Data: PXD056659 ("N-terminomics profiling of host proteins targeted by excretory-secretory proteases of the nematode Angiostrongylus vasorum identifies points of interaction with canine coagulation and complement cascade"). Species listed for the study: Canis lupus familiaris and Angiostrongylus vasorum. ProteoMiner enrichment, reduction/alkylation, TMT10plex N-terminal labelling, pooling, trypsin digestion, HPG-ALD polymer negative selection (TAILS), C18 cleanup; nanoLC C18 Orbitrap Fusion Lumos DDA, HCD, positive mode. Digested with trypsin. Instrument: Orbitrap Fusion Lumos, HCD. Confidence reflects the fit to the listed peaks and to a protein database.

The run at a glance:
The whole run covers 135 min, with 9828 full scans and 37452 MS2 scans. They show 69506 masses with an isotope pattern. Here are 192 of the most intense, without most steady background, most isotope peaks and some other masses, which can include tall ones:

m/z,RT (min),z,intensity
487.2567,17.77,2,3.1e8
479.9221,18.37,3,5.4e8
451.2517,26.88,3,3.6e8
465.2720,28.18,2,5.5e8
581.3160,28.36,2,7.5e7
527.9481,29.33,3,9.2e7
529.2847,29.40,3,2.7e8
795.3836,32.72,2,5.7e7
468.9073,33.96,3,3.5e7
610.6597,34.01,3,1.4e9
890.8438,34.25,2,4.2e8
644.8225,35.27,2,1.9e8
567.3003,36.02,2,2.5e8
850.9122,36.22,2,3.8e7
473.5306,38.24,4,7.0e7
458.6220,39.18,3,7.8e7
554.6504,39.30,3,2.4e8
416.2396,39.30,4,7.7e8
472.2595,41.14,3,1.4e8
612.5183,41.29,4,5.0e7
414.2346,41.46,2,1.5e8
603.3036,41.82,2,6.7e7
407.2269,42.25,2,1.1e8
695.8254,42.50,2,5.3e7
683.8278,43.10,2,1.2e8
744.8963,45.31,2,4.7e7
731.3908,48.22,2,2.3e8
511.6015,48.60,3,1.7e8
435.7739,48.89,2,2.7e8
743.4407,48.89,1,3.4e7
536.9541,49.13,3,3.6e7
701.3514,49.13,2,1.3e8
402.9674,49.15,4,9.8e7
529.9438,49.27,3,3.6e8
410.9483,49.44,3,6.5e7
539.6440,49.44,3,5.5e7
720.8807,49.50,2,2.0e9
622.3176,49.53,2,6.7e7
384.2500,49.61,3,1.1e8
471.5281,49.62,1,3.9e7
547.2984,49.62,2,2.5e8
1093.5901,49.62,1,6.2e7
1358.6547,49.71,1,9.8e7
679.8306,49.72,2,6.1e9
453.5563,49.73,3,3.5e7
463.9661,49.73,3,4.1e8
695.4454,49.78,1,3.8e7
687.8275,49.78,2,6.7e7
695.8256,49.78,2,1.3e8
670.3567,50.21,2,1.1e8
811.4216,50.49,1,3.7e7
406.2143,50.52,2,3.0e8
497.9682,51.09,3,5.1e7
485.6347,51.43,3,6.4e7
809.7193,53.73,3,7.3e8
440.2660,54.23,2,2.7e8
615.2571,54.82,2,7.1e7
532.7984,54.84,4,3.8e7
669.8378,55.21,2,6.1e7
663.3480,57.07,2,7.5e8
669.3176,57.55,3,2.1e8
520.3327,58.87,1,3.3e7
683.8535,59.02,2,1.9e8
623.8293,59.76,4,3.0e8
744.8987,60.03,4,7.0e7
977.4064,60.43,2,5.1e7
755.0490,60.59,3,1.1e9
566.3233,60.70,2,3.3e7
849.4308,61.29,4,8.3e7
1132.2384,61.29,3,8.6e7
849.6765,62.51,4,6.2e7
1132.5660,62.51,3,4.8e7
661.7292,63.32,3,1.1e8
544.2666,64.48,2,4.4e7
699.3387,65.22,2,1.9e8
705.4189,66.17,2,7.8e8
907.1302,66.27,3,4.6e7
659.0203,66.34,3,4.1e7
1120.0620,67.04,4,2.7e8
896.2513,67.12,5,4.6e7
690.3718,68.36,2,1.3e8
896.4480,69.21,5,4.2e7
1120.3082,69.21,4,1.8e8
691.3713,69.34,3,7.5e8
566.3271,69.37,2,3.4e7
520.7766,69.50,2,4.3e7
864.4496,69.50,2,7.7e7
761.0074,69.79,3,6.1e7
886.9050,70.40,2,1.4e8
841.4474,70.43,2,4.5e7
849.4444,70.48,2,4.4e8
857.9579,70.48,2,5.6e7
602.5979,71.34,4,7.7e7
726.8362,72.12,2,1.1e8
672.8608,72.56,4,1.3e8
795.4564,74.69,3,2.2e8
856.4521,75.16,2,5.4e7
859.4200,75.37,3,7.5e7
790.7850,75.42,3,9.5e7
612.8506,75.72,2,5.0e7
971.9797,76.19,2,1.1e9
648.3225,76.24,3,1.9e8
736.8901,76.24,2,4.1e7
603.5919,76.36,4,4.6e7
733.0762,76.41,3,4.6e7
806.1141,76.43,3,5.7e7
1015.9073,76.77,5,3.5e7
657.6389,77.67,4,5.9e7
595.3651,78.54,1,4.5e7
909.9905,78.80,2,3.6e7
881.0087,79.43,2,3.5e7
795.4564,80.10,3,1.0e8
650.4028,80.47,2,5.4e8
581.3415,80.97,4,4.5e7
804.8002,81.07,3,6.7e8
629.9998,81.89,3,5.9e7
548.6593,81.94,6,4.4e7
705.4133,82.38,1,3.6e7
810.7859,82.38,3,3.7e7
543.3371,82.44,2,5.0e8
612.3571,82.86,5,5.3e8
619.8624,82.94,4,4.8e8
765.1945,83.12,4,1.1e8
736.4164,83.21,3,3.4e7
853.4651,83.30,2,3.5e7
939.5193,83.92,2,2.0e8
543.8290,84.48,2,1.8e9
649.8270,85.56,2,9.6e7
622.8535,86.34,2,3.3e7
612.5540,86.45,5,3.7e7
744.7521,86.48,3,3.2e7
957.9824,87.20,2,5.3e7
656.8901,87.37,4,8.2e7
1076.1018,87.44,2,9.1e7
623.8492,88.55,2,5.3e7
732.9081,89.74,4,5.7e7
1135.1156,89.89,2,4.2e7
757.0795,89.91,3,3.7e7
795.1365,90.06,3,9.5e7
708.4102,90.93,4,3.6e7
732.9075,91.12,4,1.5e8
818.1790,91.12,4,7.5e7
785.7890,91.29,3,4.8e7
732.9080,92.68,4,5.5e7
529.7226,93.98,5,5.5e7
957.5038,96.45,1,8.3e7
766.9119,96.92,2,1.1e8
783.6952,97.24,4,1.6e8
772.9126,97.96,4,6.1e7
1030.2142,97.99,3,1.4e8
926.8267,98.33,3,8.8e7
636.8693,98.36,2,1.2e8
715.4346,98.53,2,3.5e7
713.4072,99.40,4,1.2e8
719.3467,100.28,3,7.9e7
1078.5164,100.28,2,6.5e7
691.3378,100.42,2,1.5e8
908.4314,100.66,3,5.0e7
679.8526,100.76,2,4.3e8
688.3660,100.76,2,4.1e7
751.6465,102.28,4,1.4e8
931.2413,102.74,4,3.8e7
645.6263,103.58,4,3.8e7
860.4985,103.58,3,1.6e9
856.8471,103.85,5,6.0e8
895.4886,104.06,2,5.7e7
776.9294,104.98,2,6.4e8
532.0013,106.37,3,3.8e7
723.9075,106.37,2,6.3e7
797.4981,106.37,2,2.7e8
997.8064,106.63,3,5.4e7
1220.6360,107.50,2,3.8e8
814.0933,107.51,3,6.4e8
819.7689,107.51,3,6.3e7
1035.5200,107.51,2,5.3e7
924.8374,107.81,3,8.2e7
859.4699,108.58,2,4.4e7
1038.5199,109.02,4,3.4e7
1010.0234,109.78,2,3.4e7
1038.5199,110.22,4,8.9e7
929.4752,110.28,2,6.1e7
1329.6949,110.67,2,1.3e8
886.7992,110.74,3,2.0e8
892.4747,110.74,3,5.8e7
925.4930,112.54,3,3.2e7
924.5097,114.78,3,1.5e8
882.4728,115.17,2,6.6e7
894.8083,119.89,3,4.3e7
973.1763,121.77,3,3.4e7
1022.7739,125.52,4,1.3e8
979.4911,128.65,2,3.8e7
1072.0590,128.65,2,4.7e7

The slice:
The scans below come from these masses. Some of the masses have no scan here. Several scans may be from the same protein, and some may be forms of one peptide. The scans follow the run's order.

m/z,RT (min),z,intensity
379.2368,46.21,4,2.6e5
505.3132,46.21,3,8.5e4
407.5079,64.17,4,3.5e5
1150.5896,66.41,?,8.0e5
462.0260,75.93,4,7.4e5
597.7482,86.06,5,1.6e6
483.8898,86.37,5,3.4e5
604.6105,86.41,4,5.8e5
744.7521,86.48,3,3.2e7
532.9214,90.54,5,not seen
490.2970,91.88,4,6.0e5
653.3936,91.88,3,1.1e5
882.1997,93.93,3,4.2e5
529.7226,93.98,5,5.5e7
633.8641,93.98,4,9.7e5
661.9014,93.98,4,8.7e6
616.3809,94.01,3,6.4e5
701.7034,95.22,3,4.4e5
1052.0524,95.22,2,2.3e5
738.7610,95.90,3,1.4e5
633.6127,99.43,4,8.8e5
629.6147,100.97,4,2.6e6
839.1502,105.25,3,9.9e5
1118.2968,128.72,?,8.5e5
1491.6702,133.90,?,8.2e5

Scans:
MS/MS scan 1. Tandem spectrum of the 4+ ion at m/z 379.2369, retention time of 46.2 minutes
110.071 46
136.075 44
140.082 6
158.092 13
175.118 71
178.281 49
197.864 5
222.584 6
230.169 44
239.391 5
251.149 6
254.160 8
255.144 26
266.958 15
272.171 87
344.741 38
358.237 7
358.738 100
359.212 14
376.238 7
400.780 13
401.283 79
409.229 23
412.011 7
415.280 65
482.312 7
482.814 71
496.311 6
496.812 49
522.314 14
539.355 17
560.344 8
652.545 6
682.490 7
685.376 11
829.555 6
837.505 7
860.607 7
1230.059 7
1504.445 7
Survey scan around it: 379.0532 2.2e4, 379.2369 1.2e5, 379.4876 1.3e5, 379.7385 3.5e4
Sequence: [+229.1629]-EK[+229.1629]IYIHPR [firm, 99%]
Source protein: Prothrombin (F2, A0A8C0PX10, Canis lupus)
Peak identities:
mz,ion
358.738,b2++
272.171,y2
175.118,y1
415.280,b3++
496.812,b4++
110.071,Imm-H
136.075,Imm-Y
230.169,whole tag
255.144,y2-NH3
409.229,y3
522.314,y4
359.212,b1
158.092,y1-NH3
685.376,y5
254.160,y2-H2O
251.149,internal-IH
829.555,b3

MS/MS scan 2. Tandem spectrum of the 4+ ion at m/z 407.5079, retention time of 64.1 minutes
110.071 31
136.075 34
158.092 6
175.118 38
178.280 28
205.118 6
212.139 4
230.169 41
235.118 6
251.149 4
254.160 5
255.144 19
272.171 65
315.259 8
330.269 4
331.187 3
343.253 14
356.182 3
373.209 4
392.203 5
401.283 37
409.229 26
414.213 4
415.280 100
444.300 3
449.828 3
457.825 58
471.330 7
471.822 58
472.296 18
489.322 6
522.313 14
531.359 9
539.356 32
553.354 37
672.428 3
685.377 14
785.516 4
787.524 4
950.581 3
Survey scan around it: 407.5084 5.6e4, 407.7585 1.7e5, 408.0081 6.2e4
Relative to scan 1, the neutral mass is about 113.08 Da heavier. Recurring here: scan 1's y1, y2, y3, y4 and y5. Moved by the same mass, divided by the ion's charge: scan 1's b1 to 472.296 (b2 here), b2++ to 415.280 (b3++ here), b3++ to 471.822 (b4++ here), b4++ to 553.354 (b5++ here).
Sequence: [+229.1629]-LEK[+229.1629]IYIHPR [firm, 99%]
Source protein: Prothrombin (F2, A0A8C0PX10, Canis lupus)
Peak identities:
mz,ion
415.280,b3++
272.171,y2
471.822,b4++
230.169,whole tag
175.118,y1
553.354,b5++
136.075,Imm-Y
110.071,Imm-H
409.229,y3
255.144,y2-NH3
472.296,b2
343.253,b1
522.313,y4
685.377,y5
315.259,a1
158.092,y1-NH3
205.118,y3++
235.118,internal-HP
254.160,y2-H2O
392.203,y3-NH3
414.213,internal-YIH
251.149,internal-IH
444.300,a2

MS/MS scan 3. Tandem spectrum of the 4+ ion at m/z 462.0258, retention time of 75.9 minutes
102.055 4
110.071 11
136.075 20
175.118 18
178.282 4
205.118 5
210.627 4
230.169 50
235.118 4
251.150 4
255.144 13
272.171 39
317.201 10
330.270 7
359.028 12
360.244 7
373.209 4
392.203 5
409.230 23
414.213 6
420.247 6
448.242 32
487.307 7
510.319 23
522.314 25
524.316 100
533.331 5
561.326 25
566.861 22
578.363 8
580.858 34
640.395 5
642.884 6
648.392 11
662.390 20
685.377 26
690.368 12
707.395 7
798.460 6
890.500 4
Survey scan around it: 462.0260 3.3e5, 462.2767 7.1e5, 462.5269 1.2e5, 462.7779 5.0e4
Relative to scan 2, this peptide measures about 218.07 Da heavier. Recurring here: that scan's y1, y2, y3, y3++, y4 and y5. Moved by the same mass, divided by the ion's charge: that scan's b1 to 561.326 (b3 here), b2 to 690.368 (b4 here), b3++ to 524.316 (b5++ here), b4++ to 580.858 (b6++ here), b5++ to 662.390 (b7++ here).
Sequence: [+229.1629]-SMLEK[+229.1629]IYIHPR [firm, 99%]
Source protein: Prothrombin (F2, A0A8C0PX10, Canis lupus)
Peak identities:
mz,ion
524.316,b5++
230.169,whole tag
272.171,y2
580.858,b6++
448.242,b2
685.377,y5
522.314,y4
561.326,b3
409.230,y3
136.075,Imm-Y
662.390,b7++
175.118,y1
255.144,y2-NH3
690.368,b4
110.071,Imm-H
317.201,b1
578.363,y7++
487.307,internal-EK[+229.1629]
798.460,y6
642.884,y8++
420.247,a2
414.213,internal-YIH
205.118,y3++
392.203,y3-NH3
533.331,a3
235.118,internal-HP
102.055,Imm-E
251.150,internal-IH

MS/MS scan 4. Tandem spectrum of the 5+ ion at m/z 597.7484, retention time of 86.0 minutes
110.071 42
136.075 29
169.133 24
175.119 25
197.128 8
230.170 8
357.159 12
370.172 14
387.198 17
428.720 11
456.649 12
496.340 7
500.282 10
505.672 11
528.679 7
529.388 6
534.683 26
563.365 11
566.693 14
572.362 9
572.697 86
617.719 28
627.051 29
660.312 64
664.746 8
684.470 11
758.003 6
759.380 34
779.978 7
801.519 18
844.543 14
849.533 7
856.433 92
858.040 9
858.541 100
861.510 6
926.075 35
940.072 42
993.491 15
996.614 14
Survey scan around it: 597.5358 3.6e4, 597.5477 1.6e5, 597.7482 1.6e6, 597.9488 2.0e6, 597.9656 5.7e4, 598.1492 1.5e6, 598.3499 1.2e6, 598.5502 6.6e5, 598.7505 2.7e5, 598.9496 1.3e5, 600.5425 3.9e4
Sequence: [+229.1629]-LK[+229.1629]K[+229.1629]PVNFSNYIHPVC[+57.0215]LPDR [firm, 99%]
Source protein: Prothrombin (F2, A0A8C0PX10, Canis lupus)
Peak identities:
mz,ion
858.541,b9++
856.433,y7
572.697,b9+++
660.312,y5
110.071,Imm-H
940.072,b10++
759.380,y6
136.075,Imm-Y
627.051,b10+++
534.683,b8+++
175.119,y1
169.133,internal-PV-CO
801.519,b8++
387.198,y3
993.491,y8
370.172,y3-NH3
996.614,b11++
357.159,internal-PVC[+57.0215]
456.649,b6+++
428.720,y7++
505.672,b7+++
684.470,b6++
500.282,y4
197.128,internal-PV
664.746,b11+++
230.170,whole tag
849.533,b9-H2O++
529.388,b3++
758.003,b7++

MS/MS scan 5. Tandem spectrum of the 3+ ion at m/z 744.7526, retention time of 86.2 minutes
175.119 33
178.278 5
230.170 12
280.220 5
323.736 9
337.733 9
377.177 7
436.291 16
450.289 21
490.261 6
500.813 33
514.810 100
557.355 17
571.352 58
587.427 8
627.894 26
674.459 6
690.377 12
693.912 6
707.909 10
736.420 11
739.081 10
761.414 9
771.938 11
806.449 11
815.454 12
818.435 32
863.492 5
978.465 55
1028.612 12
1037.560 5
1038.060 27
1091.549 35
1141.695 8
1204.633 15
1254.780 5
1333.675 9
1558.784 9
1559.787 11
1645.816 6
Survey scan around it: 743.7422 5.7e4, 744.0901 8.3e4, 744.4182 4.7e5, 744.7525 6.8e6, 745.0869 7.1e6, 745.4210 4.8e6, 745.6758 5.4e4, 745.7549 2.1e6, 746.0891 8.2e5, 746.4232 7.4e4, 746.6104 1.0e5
Sequence: [+229.1629]-K[+229.1629]SPQELLC[+57.0215]GASLISDR [firm, 99%]
Source protein: Prothrombin (F2, A0A8C0PX10, Canis lupus)
Peak identities:
mz,ion
514.810,b5++
571.352,b6++
978.465,y9
1091.549,y10
175.119,y1
818.435,y8
627.894,b7++
450.289,b4++
1204.633,y11
230.170,whole tag
1028.612,b5
815.454,b11++
690.377,y6
806.449,b11-H2O++
1559.787,y14 M+1
771.938,b10++
736.420,b9++
739.081,precursor-NH3+++
707.909,b8++
1558.784,y14
761.414,y7
1333.675,y12
337.733,b2++
1141.695,b6
587.427,b1
377.177,y3
674.459,b2
1645.816,y15
490.261,y4
1254.780,b7

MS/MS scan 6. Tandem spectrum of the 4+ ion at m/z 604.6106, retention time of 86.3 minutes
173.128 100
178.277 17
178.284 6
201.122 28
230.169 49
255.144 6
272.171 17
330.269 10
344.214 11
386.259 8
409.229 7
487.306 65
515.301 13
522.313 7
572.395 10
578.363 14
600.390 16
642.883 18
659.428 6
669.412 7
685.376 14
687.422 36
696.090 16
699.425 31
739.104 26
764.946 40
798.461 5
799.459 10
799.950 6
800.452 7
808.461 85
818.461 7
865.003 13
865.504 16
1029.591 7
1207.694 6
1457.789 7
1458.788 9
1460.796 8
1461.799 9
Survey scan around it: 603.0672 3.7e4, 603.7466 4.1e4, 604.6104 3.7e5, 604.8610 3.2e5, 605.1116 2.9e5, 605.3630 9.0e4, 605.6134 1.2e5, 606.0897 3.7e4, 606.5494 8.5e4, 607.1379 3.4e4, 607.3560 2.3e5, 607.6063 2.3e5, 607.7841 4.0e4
Against scan 3, the neutral mass is about 570.34 Da heavier. Shared peaks include that scan's y2, y3, y4, y5, y6, y7++ and y8++.
Sequence: SIEK[+229.1629]ISMLEK[+229.1629]IYIHPR [firm, 99%]
Source protein: Prothrombin (F2, A0A8C0PX10, Canis lupus)
Peak identities:
mz,ion
173.128,a2
808.461,y11++
487.306,internal-EK[+229.1629]
230.169,whole tag
764.946,y10++
687.422,b4
699.425,y9++
201.122,b2
739.104,y14+++
642.883,y8++
272.171,y2
696.090,y13+++
865.504,y12++ M+1
600.390,internal-IEK[+229.1629]
578.363,y7++
685.376,y5
865.003,y12++
344.214,b4++
799.459,y11-H2O++
409.229,y3
522.313,y4
800.452,y11-NH3++ M+1
669.412,b4-H2O
255.144,y2-NH3
799.950,y11-NH3++
659.428,a4
798.461,y6

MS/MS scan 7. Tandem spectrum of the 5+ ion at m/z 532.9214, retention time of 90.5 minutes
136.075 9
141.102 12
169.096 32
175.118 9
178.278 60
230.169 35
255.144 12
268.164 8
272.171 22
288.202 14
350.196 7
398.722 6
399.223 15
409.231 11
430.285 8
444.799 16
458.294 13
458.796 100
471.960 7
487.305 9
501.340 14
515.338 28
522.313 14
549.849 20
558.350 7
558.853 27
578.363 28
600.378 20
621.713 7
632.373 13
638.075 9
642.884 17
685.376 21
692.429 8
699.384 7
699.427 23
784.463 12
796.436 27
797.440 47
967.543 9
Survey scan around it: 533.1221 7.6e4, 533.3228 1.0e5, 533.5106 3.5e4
Against scan 6, this peptide measures about 245.16 Da heavier. Shared peaks include that scan's y2, y3, y4, y5, y7++, y8++ and y9++.
Sequence: [+229.1629]-SIEK[+229.1629]ISM[+15.9949]LEK[+229.1629]IYIHPR [firm, 99%]
Source protein: Prothrombin (F2, A0A8C0PX10, Canis lupus)
Peak identities:
mz,ion
458.796,b4++
230.169,whole tag
515.338,b5++
578.363,y7++
558.853,b6++
699.427,y9++
272.171,y2
685.376,y5
549.849,b6-H2O++
642.884,y8++
522.313,y4
632.373,b7++
255.144,y2-NH3
409.231,y3
175.118,y1
136.075,Imm-Y
487.305,internal-EK[+229.1629]
430.285,b2
621.713,b10+++

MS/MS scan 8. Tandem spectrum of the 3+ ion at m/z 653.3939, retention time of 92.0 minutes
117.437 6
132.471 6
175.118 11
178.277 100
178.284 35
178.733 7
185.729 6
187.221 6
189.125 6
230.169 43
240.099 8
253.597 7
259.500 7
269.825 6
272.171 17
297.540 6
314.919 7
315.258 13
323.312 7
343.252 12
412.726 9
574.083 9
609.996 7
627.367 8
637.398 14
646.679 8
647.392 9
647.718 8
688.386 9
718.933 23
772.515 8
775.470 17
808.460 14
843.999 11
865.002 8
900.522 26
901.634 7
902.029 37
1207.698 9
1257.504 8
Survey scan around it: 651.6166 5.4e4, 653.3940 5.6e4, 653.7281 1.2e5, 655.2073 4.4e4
Relative to scan 3, the neutral mass is about 113.09 Da heavier. The peaks in common include scan 3's y1 and y2. Shifted by that mass, divided by the ion's charge: that scan's b6++ to 637.398 (b7++ here), b7++ to 718.933 (b8++ here).
Sequence: [+229.1629]-ISMLEK[+229.1629]IYIHPR [firm, 99%]
Source protein: Prothrombin (F2, A0A8C0PX10, Canis lupus)
Peak identities:
mz,ion
230.169,whole tag
718.933,b8++
775.470,b9++
272.171,y2
808.460,y11++
637.398,b7++
315.258,a1
343.252,b1
175.118,y1
843.999,b10++
647.392,precursor-H2O+++
647.718,precursor-NH3+++

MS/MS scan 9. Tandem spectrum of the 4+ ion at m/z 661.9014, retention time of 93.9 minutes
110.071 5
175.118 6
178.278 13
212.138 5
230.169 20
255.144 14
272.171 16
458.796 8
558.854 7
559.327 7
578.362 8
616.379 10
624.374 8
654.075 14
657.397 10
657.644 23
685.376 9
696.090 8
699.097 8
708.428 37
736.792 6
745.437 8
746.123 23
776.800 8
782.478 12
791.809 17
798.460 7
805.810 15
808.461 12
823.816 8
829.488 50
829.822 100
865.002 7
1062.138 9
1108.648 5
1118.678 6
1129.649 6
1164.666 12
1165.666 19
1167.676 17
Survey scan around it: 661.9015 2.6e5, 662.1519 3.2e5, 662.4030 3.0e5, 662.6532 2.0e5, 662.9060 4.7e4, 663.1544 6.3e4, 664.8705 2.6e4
Relative to scan 6, this peptide measures about 229.16 Da heavier. The peaks in common include that scan's y2, y5, y6, y7++, y11++, y12++ and y13+++. Shifted by that mass, divided by the ion's charge: scan 6's b4++ to 458.796.
Sequence: [+229.1629]-SIEK[+229.1629]ISMLEK[+229.1629]IYIHPR [firm, 99%]
Source protein: Prothrombin (F2, A0A8C0PX10, Canis lupus)
Peak identities:
mz,ion
708.428,b12+++
746.123,b13+++
657.644,precursor-NH3++++
230.169,whole tag
791.809,b14+++
272.171,y2
654.075,b11+++
255.144,y2-NH3
808.461,y11++
657.397,precursor-H2O++++
616.379,b10+++
1062.138,b12++
685.376,y5
696.090,y13+++
776.800,y15+++
458.796,b4++
745.437,b9++
624.374,b7++
578.362,y7++
865.002,y12++
558.854,b6++
798.460,y6
559.327,b3
1118.678,b13++
175.118,y1
110.071,Imm-H

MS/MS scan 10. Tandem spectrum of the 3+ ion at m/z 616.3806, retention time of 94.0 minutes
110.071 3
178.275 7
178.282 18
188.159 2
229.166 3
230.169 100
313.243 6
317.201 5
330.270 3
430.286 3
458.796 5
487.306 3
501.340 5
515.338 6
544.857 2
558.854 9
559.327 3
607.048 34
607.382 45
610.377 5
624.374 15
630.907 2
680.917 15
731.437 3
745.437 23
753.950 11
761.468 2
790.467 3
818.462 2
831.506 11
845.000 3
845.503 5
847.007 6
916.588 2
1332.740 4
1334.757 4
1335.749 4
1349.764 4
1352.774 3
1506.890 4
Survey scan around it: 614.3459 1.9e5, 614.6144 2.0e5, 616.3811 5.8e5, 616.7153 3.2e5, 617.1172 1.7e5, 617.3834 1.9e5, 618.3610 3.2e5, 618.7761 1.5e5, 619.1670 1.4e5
Against scan 9, the neutral mass is about 797.46 Da lighter. Recurring here: that scan's b3, b4++, b6++ and b7++.
Sequence: [+229.1629]-SIEK[+229.1629]ISMLE[-18.0106]K[+229.1629] [good, 90%]
Source protein: Prothrombin (F2, A0A8C0PX10, Canis lupus)
Peak identities:
mz,ion
230.169,whole tag
680.917,b8++
624.374,b7++
558.854,b6++
515.338,b5++
458.796,b4++
610.377,precursor-H2O+++
317.201,b1
731.437,y4
559.327,b3
430.286,b2
487.306,y2
818.462,y5
916.588,b4

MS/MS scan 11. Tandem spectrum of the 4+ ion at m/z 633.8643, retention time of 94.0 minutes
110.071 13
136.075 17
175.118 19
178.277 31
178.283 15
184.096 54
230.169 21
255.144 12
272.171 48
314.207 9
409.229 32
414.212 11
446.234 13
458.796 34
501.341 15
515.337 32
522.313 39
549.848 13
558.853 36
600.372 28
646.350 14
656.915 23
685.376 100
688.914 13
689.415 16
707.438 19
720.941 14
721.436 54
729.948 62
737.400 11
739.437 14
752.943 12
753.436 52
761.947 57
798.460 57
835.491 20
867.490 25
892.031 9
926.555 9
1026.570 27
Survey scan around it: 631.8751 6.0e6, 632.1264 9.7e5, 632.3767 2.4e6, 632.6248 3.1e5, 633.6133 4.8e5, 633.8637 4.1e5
Sequence: [+229.1629]-SIEK[+229.1629]ISM[+15.9949]LEK[+100.0160]IYIHPR as its M+1 isotope [good, 90%]
Source protein: Prothrombin (F2, A0A8C0PX10, Canis lupus)
Peak identities:
mz,ion
685.376,y5
798.460,y6
753.436,b9++
272.171,y2
522.313,y4
558.853,b6++
458.796,b4++
409.229,y3
515.337,b5++
1026.570,y7
867.490,b10++
230.169,whole tag
175.118,y1
136.075,Imm-Y
689.415,b8++ M+1
688.914,b8++
549.848,b6-H2O++
110.071,Imm-H
255.144,y2-NH3
414.212,internal-YIH

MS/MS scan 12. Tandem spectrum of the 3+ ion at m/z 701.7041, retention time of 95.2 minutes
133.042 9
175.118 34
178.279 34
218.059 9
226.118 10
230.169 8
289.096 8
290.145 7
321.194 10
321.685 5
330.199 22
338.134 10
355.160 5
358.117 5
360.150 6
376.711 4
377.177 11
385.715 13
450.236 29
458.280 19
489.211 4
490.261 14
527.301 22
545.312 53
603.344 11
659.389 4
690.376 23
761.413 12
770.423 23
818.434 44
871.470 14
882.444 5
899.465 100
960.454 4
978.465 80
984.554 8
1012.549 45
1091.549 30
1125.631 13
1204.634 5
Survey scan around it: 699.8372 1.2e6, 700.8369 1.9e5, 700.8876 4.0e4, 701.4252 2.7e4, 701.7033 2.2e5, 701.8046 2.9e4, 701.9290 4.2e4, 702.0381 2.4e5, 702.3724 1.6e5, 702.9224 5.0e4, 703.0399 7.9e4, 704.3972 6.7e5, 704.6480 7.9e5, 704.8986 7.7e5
Against scan 5, this peptide measures about 129.15 Da lighter. Shared peaks include that scan's y3, y4, y6, y7, y8, y9, y10 and y11. Moved by the same mass, divided by the ion's charge: scan 5's b1 to 458.280, b2 to 545.312, b4++ to 385.715, b5 to 899.465, b5++ to 450.236.
Sequence: [+229.1629]-K[+100.0160]SPQELLC[+57.0215]GASLISDR [good, 90%]
Source protein: Prothrombin (F2, A0A8C0PX10, Canis lupus)
Peak identities:
mz,ion
899.465,b5
978.465,y9
545.312,b2
1012.549,b6
818.434,y8
175.118,y1
1091.549,y10
450.236,b5++
770.423,b4
690.376,y6
527.301,b2-H2O
458.280,b1
490.261,y4
871.470,a5
1125.631,b7
385.715,b4++
761.413,y7
377.177,y3
603.344,y5
226.118,internal-PQ
133.042,Imm-C(cam)
218.059,internal-C[+57.0215]G
984.554,a6
289.096,internal-C[+57.0215]GA
230.169,whole tag
290.145,y2
360.150,y3-NH3
321.685,b3++
882.444,b5-NH3
1204.634,y11
355.160,internal-PQE
960.454,y9-H2O
376.711,b4-H2O++

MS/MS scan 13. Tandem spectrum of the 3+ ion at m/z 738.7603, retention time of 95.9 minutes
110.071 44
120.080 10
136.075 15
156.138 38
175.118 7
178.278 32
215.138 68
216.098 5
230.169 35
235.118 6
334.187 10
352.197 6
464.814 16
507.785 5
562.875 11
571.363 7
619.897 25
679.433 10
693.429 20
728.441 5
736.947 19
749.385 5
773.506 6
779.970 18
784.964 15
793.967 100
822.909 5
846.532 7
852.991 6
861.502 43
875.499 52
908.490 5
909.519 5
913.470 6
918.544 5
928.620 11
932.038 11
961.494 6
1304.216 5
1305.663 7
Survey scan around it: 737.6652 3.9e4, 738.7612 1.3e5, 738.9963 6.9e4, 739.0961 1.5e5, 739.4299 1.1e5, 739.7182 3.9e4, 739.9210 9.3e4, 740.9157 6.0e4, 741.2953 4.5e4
Sequence: [+229.1629]-LK[+100.0160]K[+229.1629]PVNFSNYIHPV [good, 90%]
Source protein: Prothrombin (F2, A0A8C0PX10, Canis lupus)
Peak identities:
mz,ion
793.967,b9++
215.138,y2
875.499,b10++
110.071,Imm-H
230.169,whole tag
619.897,b6++
693.429,b7++
736.947,b8++
464.814,b3++
136.075,Imm-Y
784.964,b9-H2O++
562.875,b5++
928.620,b3
932.038,b11++
120.080,Imm-F
334.187,y3-H2O
571.363,b2
352.197,y3
235.118,internal-HP

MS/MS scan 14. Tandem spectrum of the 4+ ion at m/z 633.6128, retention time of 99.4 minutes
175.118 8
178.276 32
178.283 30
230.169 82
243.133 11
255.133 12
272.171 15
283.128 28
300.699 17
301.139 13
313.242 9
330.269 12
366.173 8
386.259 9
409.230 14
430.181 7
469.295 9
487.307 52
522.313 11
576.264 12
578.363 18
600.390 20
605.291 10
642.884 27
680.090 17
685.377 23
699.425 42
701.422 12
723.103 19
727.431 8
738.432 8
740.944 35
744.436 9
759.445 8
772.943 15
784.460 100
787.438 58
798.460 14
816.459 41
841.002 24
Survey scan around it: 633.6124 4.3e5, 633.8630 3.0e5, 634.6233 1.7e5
Compared with scan 7, the neutral mass is about 129.15 Da lighter. Shared peaks include that scan's y1, y2, y3, y4, y5, y7++, y8++ and y9++.
Sequence: [+229.1629]-SIEK[+100.0160]ISM[+15.9949]LEK[+229.1629]IYIHPR [good, 90%]
Source protein: Prothrombin (F2, A0A8C0PX10, Canis lupus)
Peak identities:
mz,ion
784.460,y11-CH4SO++
230.169,whole tag
787.438,b4
699.425,y9++
816.459,y11++
740.944,y10-CH4SO++
642.884,y8++
685.377,y5
600.390,internal-LEK[+229.1629]
578.363,y7++
272.171,y2
772.943,y10++
798.460,y6
409.230,y3
522.313,y4
759.445,a4
175.118,y1

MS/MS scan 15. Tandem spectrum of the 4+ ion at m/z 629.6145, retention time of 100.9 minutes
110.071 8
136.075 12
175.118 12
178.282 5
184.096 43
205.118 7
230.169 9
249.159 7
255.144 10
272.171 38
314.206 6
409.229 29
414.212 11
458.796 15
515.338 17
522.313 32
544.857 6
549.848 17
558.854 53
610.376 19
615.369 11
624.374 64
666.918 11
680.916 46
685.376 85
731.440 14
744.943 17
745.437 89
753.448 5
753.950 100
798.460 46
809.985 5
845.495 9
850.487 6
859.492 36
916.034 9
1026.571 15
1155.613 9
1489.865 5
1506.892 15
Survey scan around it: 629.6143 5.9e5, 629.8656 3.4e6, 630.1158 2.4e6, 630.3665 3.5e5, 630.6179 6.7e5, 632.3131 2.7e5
Compared with scan 14, the neutral mass is about 15.99 Da lighter. Recurring here: scan 14's y1, y2, y3, y4, y5 and y6.
Sequence: [+229.1629]-SIEK[+229.1629]ISMLEK[+100.0160]IYIHPR [good, 90%]
Source protein: Prothrombin (F2, A0A8C0PX10, Canis lupus)
Peak identities:
mz,ion
745.437,b9++
685.376,y5
624.374,b7++
558.854,b6++
798.460,y6
680.916,b8++
272.171,y2
859.492,b10++
522.313,y4
409.229,y3
515.338,b5++
549.848,b6-H2O++
1026.571,y7
458.796,b4++
175.118,y1
136.075,Imm-Y
615.369,b7-H2O++
414.212,internal-YIH
255.144,y2-NH3
916.034,b11++
230.169,whole tag
1155.613,y8
110.071,Imm-H
205.118,y3++
850.487,b10-H2O++
1489.865,b9

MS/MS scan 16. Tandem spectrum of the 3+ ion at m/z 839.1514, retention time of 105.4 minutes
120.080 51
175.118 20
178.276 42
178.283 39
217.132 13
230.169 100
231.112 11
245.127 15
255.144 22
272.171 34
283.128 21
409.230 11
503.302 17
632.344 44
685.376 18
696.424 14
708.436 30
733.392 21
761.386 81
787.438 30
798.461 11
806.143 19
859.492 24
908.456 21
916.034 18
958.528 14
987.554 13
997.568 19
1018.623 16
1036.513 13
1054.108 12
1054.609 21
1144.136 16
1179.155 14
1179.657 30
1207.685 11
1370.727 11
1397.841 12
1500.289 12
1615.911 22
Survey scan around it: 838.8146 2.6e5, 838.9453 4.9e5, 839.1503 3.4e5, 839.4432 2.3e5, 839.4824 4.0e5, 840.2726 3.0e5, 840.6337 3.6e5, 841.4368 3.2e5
The same neutral mass as scan 15, at another charge, but 5 min later. A modification may sit on another residue here, which would move the fragments between the two sites. Shared peaks include scan 15's b10++, b11++, y1, y2, y3, y5 and y6.
Sequence: [+229.1629]-SIEK[+100.0160]ISMLEK[+229.1629]IYIHPR [fair, 70%]
Source protein: Prothrombin (F2, A0A8C0PX10, Canis lupus), if the peptide is right
Peak identities:
mz,ion
230.169,whole tag
272.171,y2
787.438,b4
859.492,b10++
1615.911,y11
255.144,y2-NH3
1054.609,b13++ M+1
175.118,y1
997.568,b12++
685.376,y5
916.034,b11++
987.554,b6
1054.108,b13++
1397.841,y9
409.230,y3
798.461,y6

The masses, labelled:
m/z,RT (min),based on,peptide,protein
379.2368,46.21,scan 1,[+229.1629]-EK[+229.1629]IYIHPR,Prothrombin (A0A8C0PX10)
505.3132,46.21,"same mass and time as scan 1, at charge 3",[+229.1629]-EK[+229.1629]IYIHPR,Prothrombin (A0A8C0PX10)
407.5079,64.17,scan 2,[+229.1629]-LEK[+229.1629]IYIHPR,Prothrombin (A0A8C0PX10)
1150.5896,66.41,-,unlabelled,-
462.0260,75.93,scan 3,[+229.1629]-SMLEK[+229.1629]IYIHPR,Prothrombin (A0A8C0PX10)
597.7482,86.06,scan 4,[+229.1629]-LK[+229.1629]K[+229.1629]PVNFSNYIHPVC[+57.0215]LPDR,Prothrombin (A0A8C0PX10)
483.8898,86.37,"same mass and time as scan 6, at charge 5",SIEK[+229.1629]ISMLEK[+229.1629]IYIHPR,Prothrombin (A0A8C0PX10)
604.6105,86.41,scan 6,SIEK[+229.1629]ISMLEK[+229.1629]IYIHPR,Prothrombin (A0A8C0PX10)
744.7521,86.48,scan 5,[+229.1629]-K[+229.1629]SPQELLC[+57.0215]GASLISDR,Prothrombin (A0A8C0PX10)
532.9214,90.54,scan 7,[+229.1629]-SIEK[+229.1629]ISM[+15.9949]LEK[+229.1629]IYIHPR,Prothrombin (A0A8C0PX10)
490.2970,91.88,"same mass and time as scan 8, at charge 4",[+229.1629]-ISMLEK[+229.1629]IYIHPR,Prothrombin (A0A8C0PX10)
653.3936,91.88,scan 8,[+229.1629]-ISMLEK[+229.1629]IYIHPR,Prothrombin (A0A8C0PX10)
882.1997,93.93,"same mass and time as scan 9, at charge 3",[+229.1629]-SIEK[+229.1629]ISMLEK[+229.1629]IYIHPR,Prothrombin (A0A8C0PX10)
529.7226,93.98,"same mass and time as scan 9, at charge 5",[+229.1629]-SIEK[+229.1629]ISMLEK[+229.1629]IYIHPR,Prothrombin (A0A8C0PX10)
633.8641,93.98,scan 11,[+229.1629]-SIEK[+229.1629]ISM[+15.9949]LEK[+100.0160]IYIHPR as its M+1 isotope,Prothrombin (A0A8C0PX10)
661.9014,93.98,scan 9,[+229.1629]-SIEK[+229.1629]ISMLEK[+229.1629]IYIHPR,Prothrombin (A0A8C0PX10)
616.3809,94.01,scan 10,[+229.1629]-SIEK[+229.1629]ISMLE[-18.0106]K[+229.1629],Prothrombin (A0A8C0PX10)
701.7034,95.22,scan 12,[+229.1629]-K[+100.0160]SPQELLC[+57.0215]GASLISDR,Prothrombin (A0A8C0PX10)
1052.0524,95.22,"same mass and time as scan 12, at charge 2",[+229.1629]-K[+100.0160]SPQELLC[+57.0215]GASLISDR,Prothrombin (A0A8C0PX10)
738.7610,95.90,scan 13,[+229.1629]-LK[+100.0160]K[+229.1629]PVNFSNYIHPV,Prothrombin (A0A8C0PX10)
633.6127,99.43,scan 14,[+229.1629]-SIEK[+100.0160]ISM[+15.9949]LEK[+229.1629]IYIHPR,Prothrombin (A0A8C0PX10)
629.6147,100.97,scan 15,[+229.1629]-SIEK[+229.1629]ISMLEK[+100.0160]IYIHPR,Prothrombin (A0A8C0PX10)
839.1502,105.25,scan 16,[+229.1629]-SIEK[+100.0160]ISMLEK[+229.1629]IYIHPR (uncertain),"Prothrombin (A0A8C0PX10), if the peptide is right"
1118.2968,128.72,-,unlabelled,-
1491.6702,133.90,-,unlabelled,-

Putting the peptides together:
- Scans 1, 2, 3, 4, 5, 6, 7, 8, 9, 10, 11, 12, 13, 14 and 15: 9 peptides of Prothrombin (F2, A0A8C0PX10, Canis lupus). These scans cover residues 383-398, 436-451 and 467-485 of its 621 residues. Scan 16 may belong here too.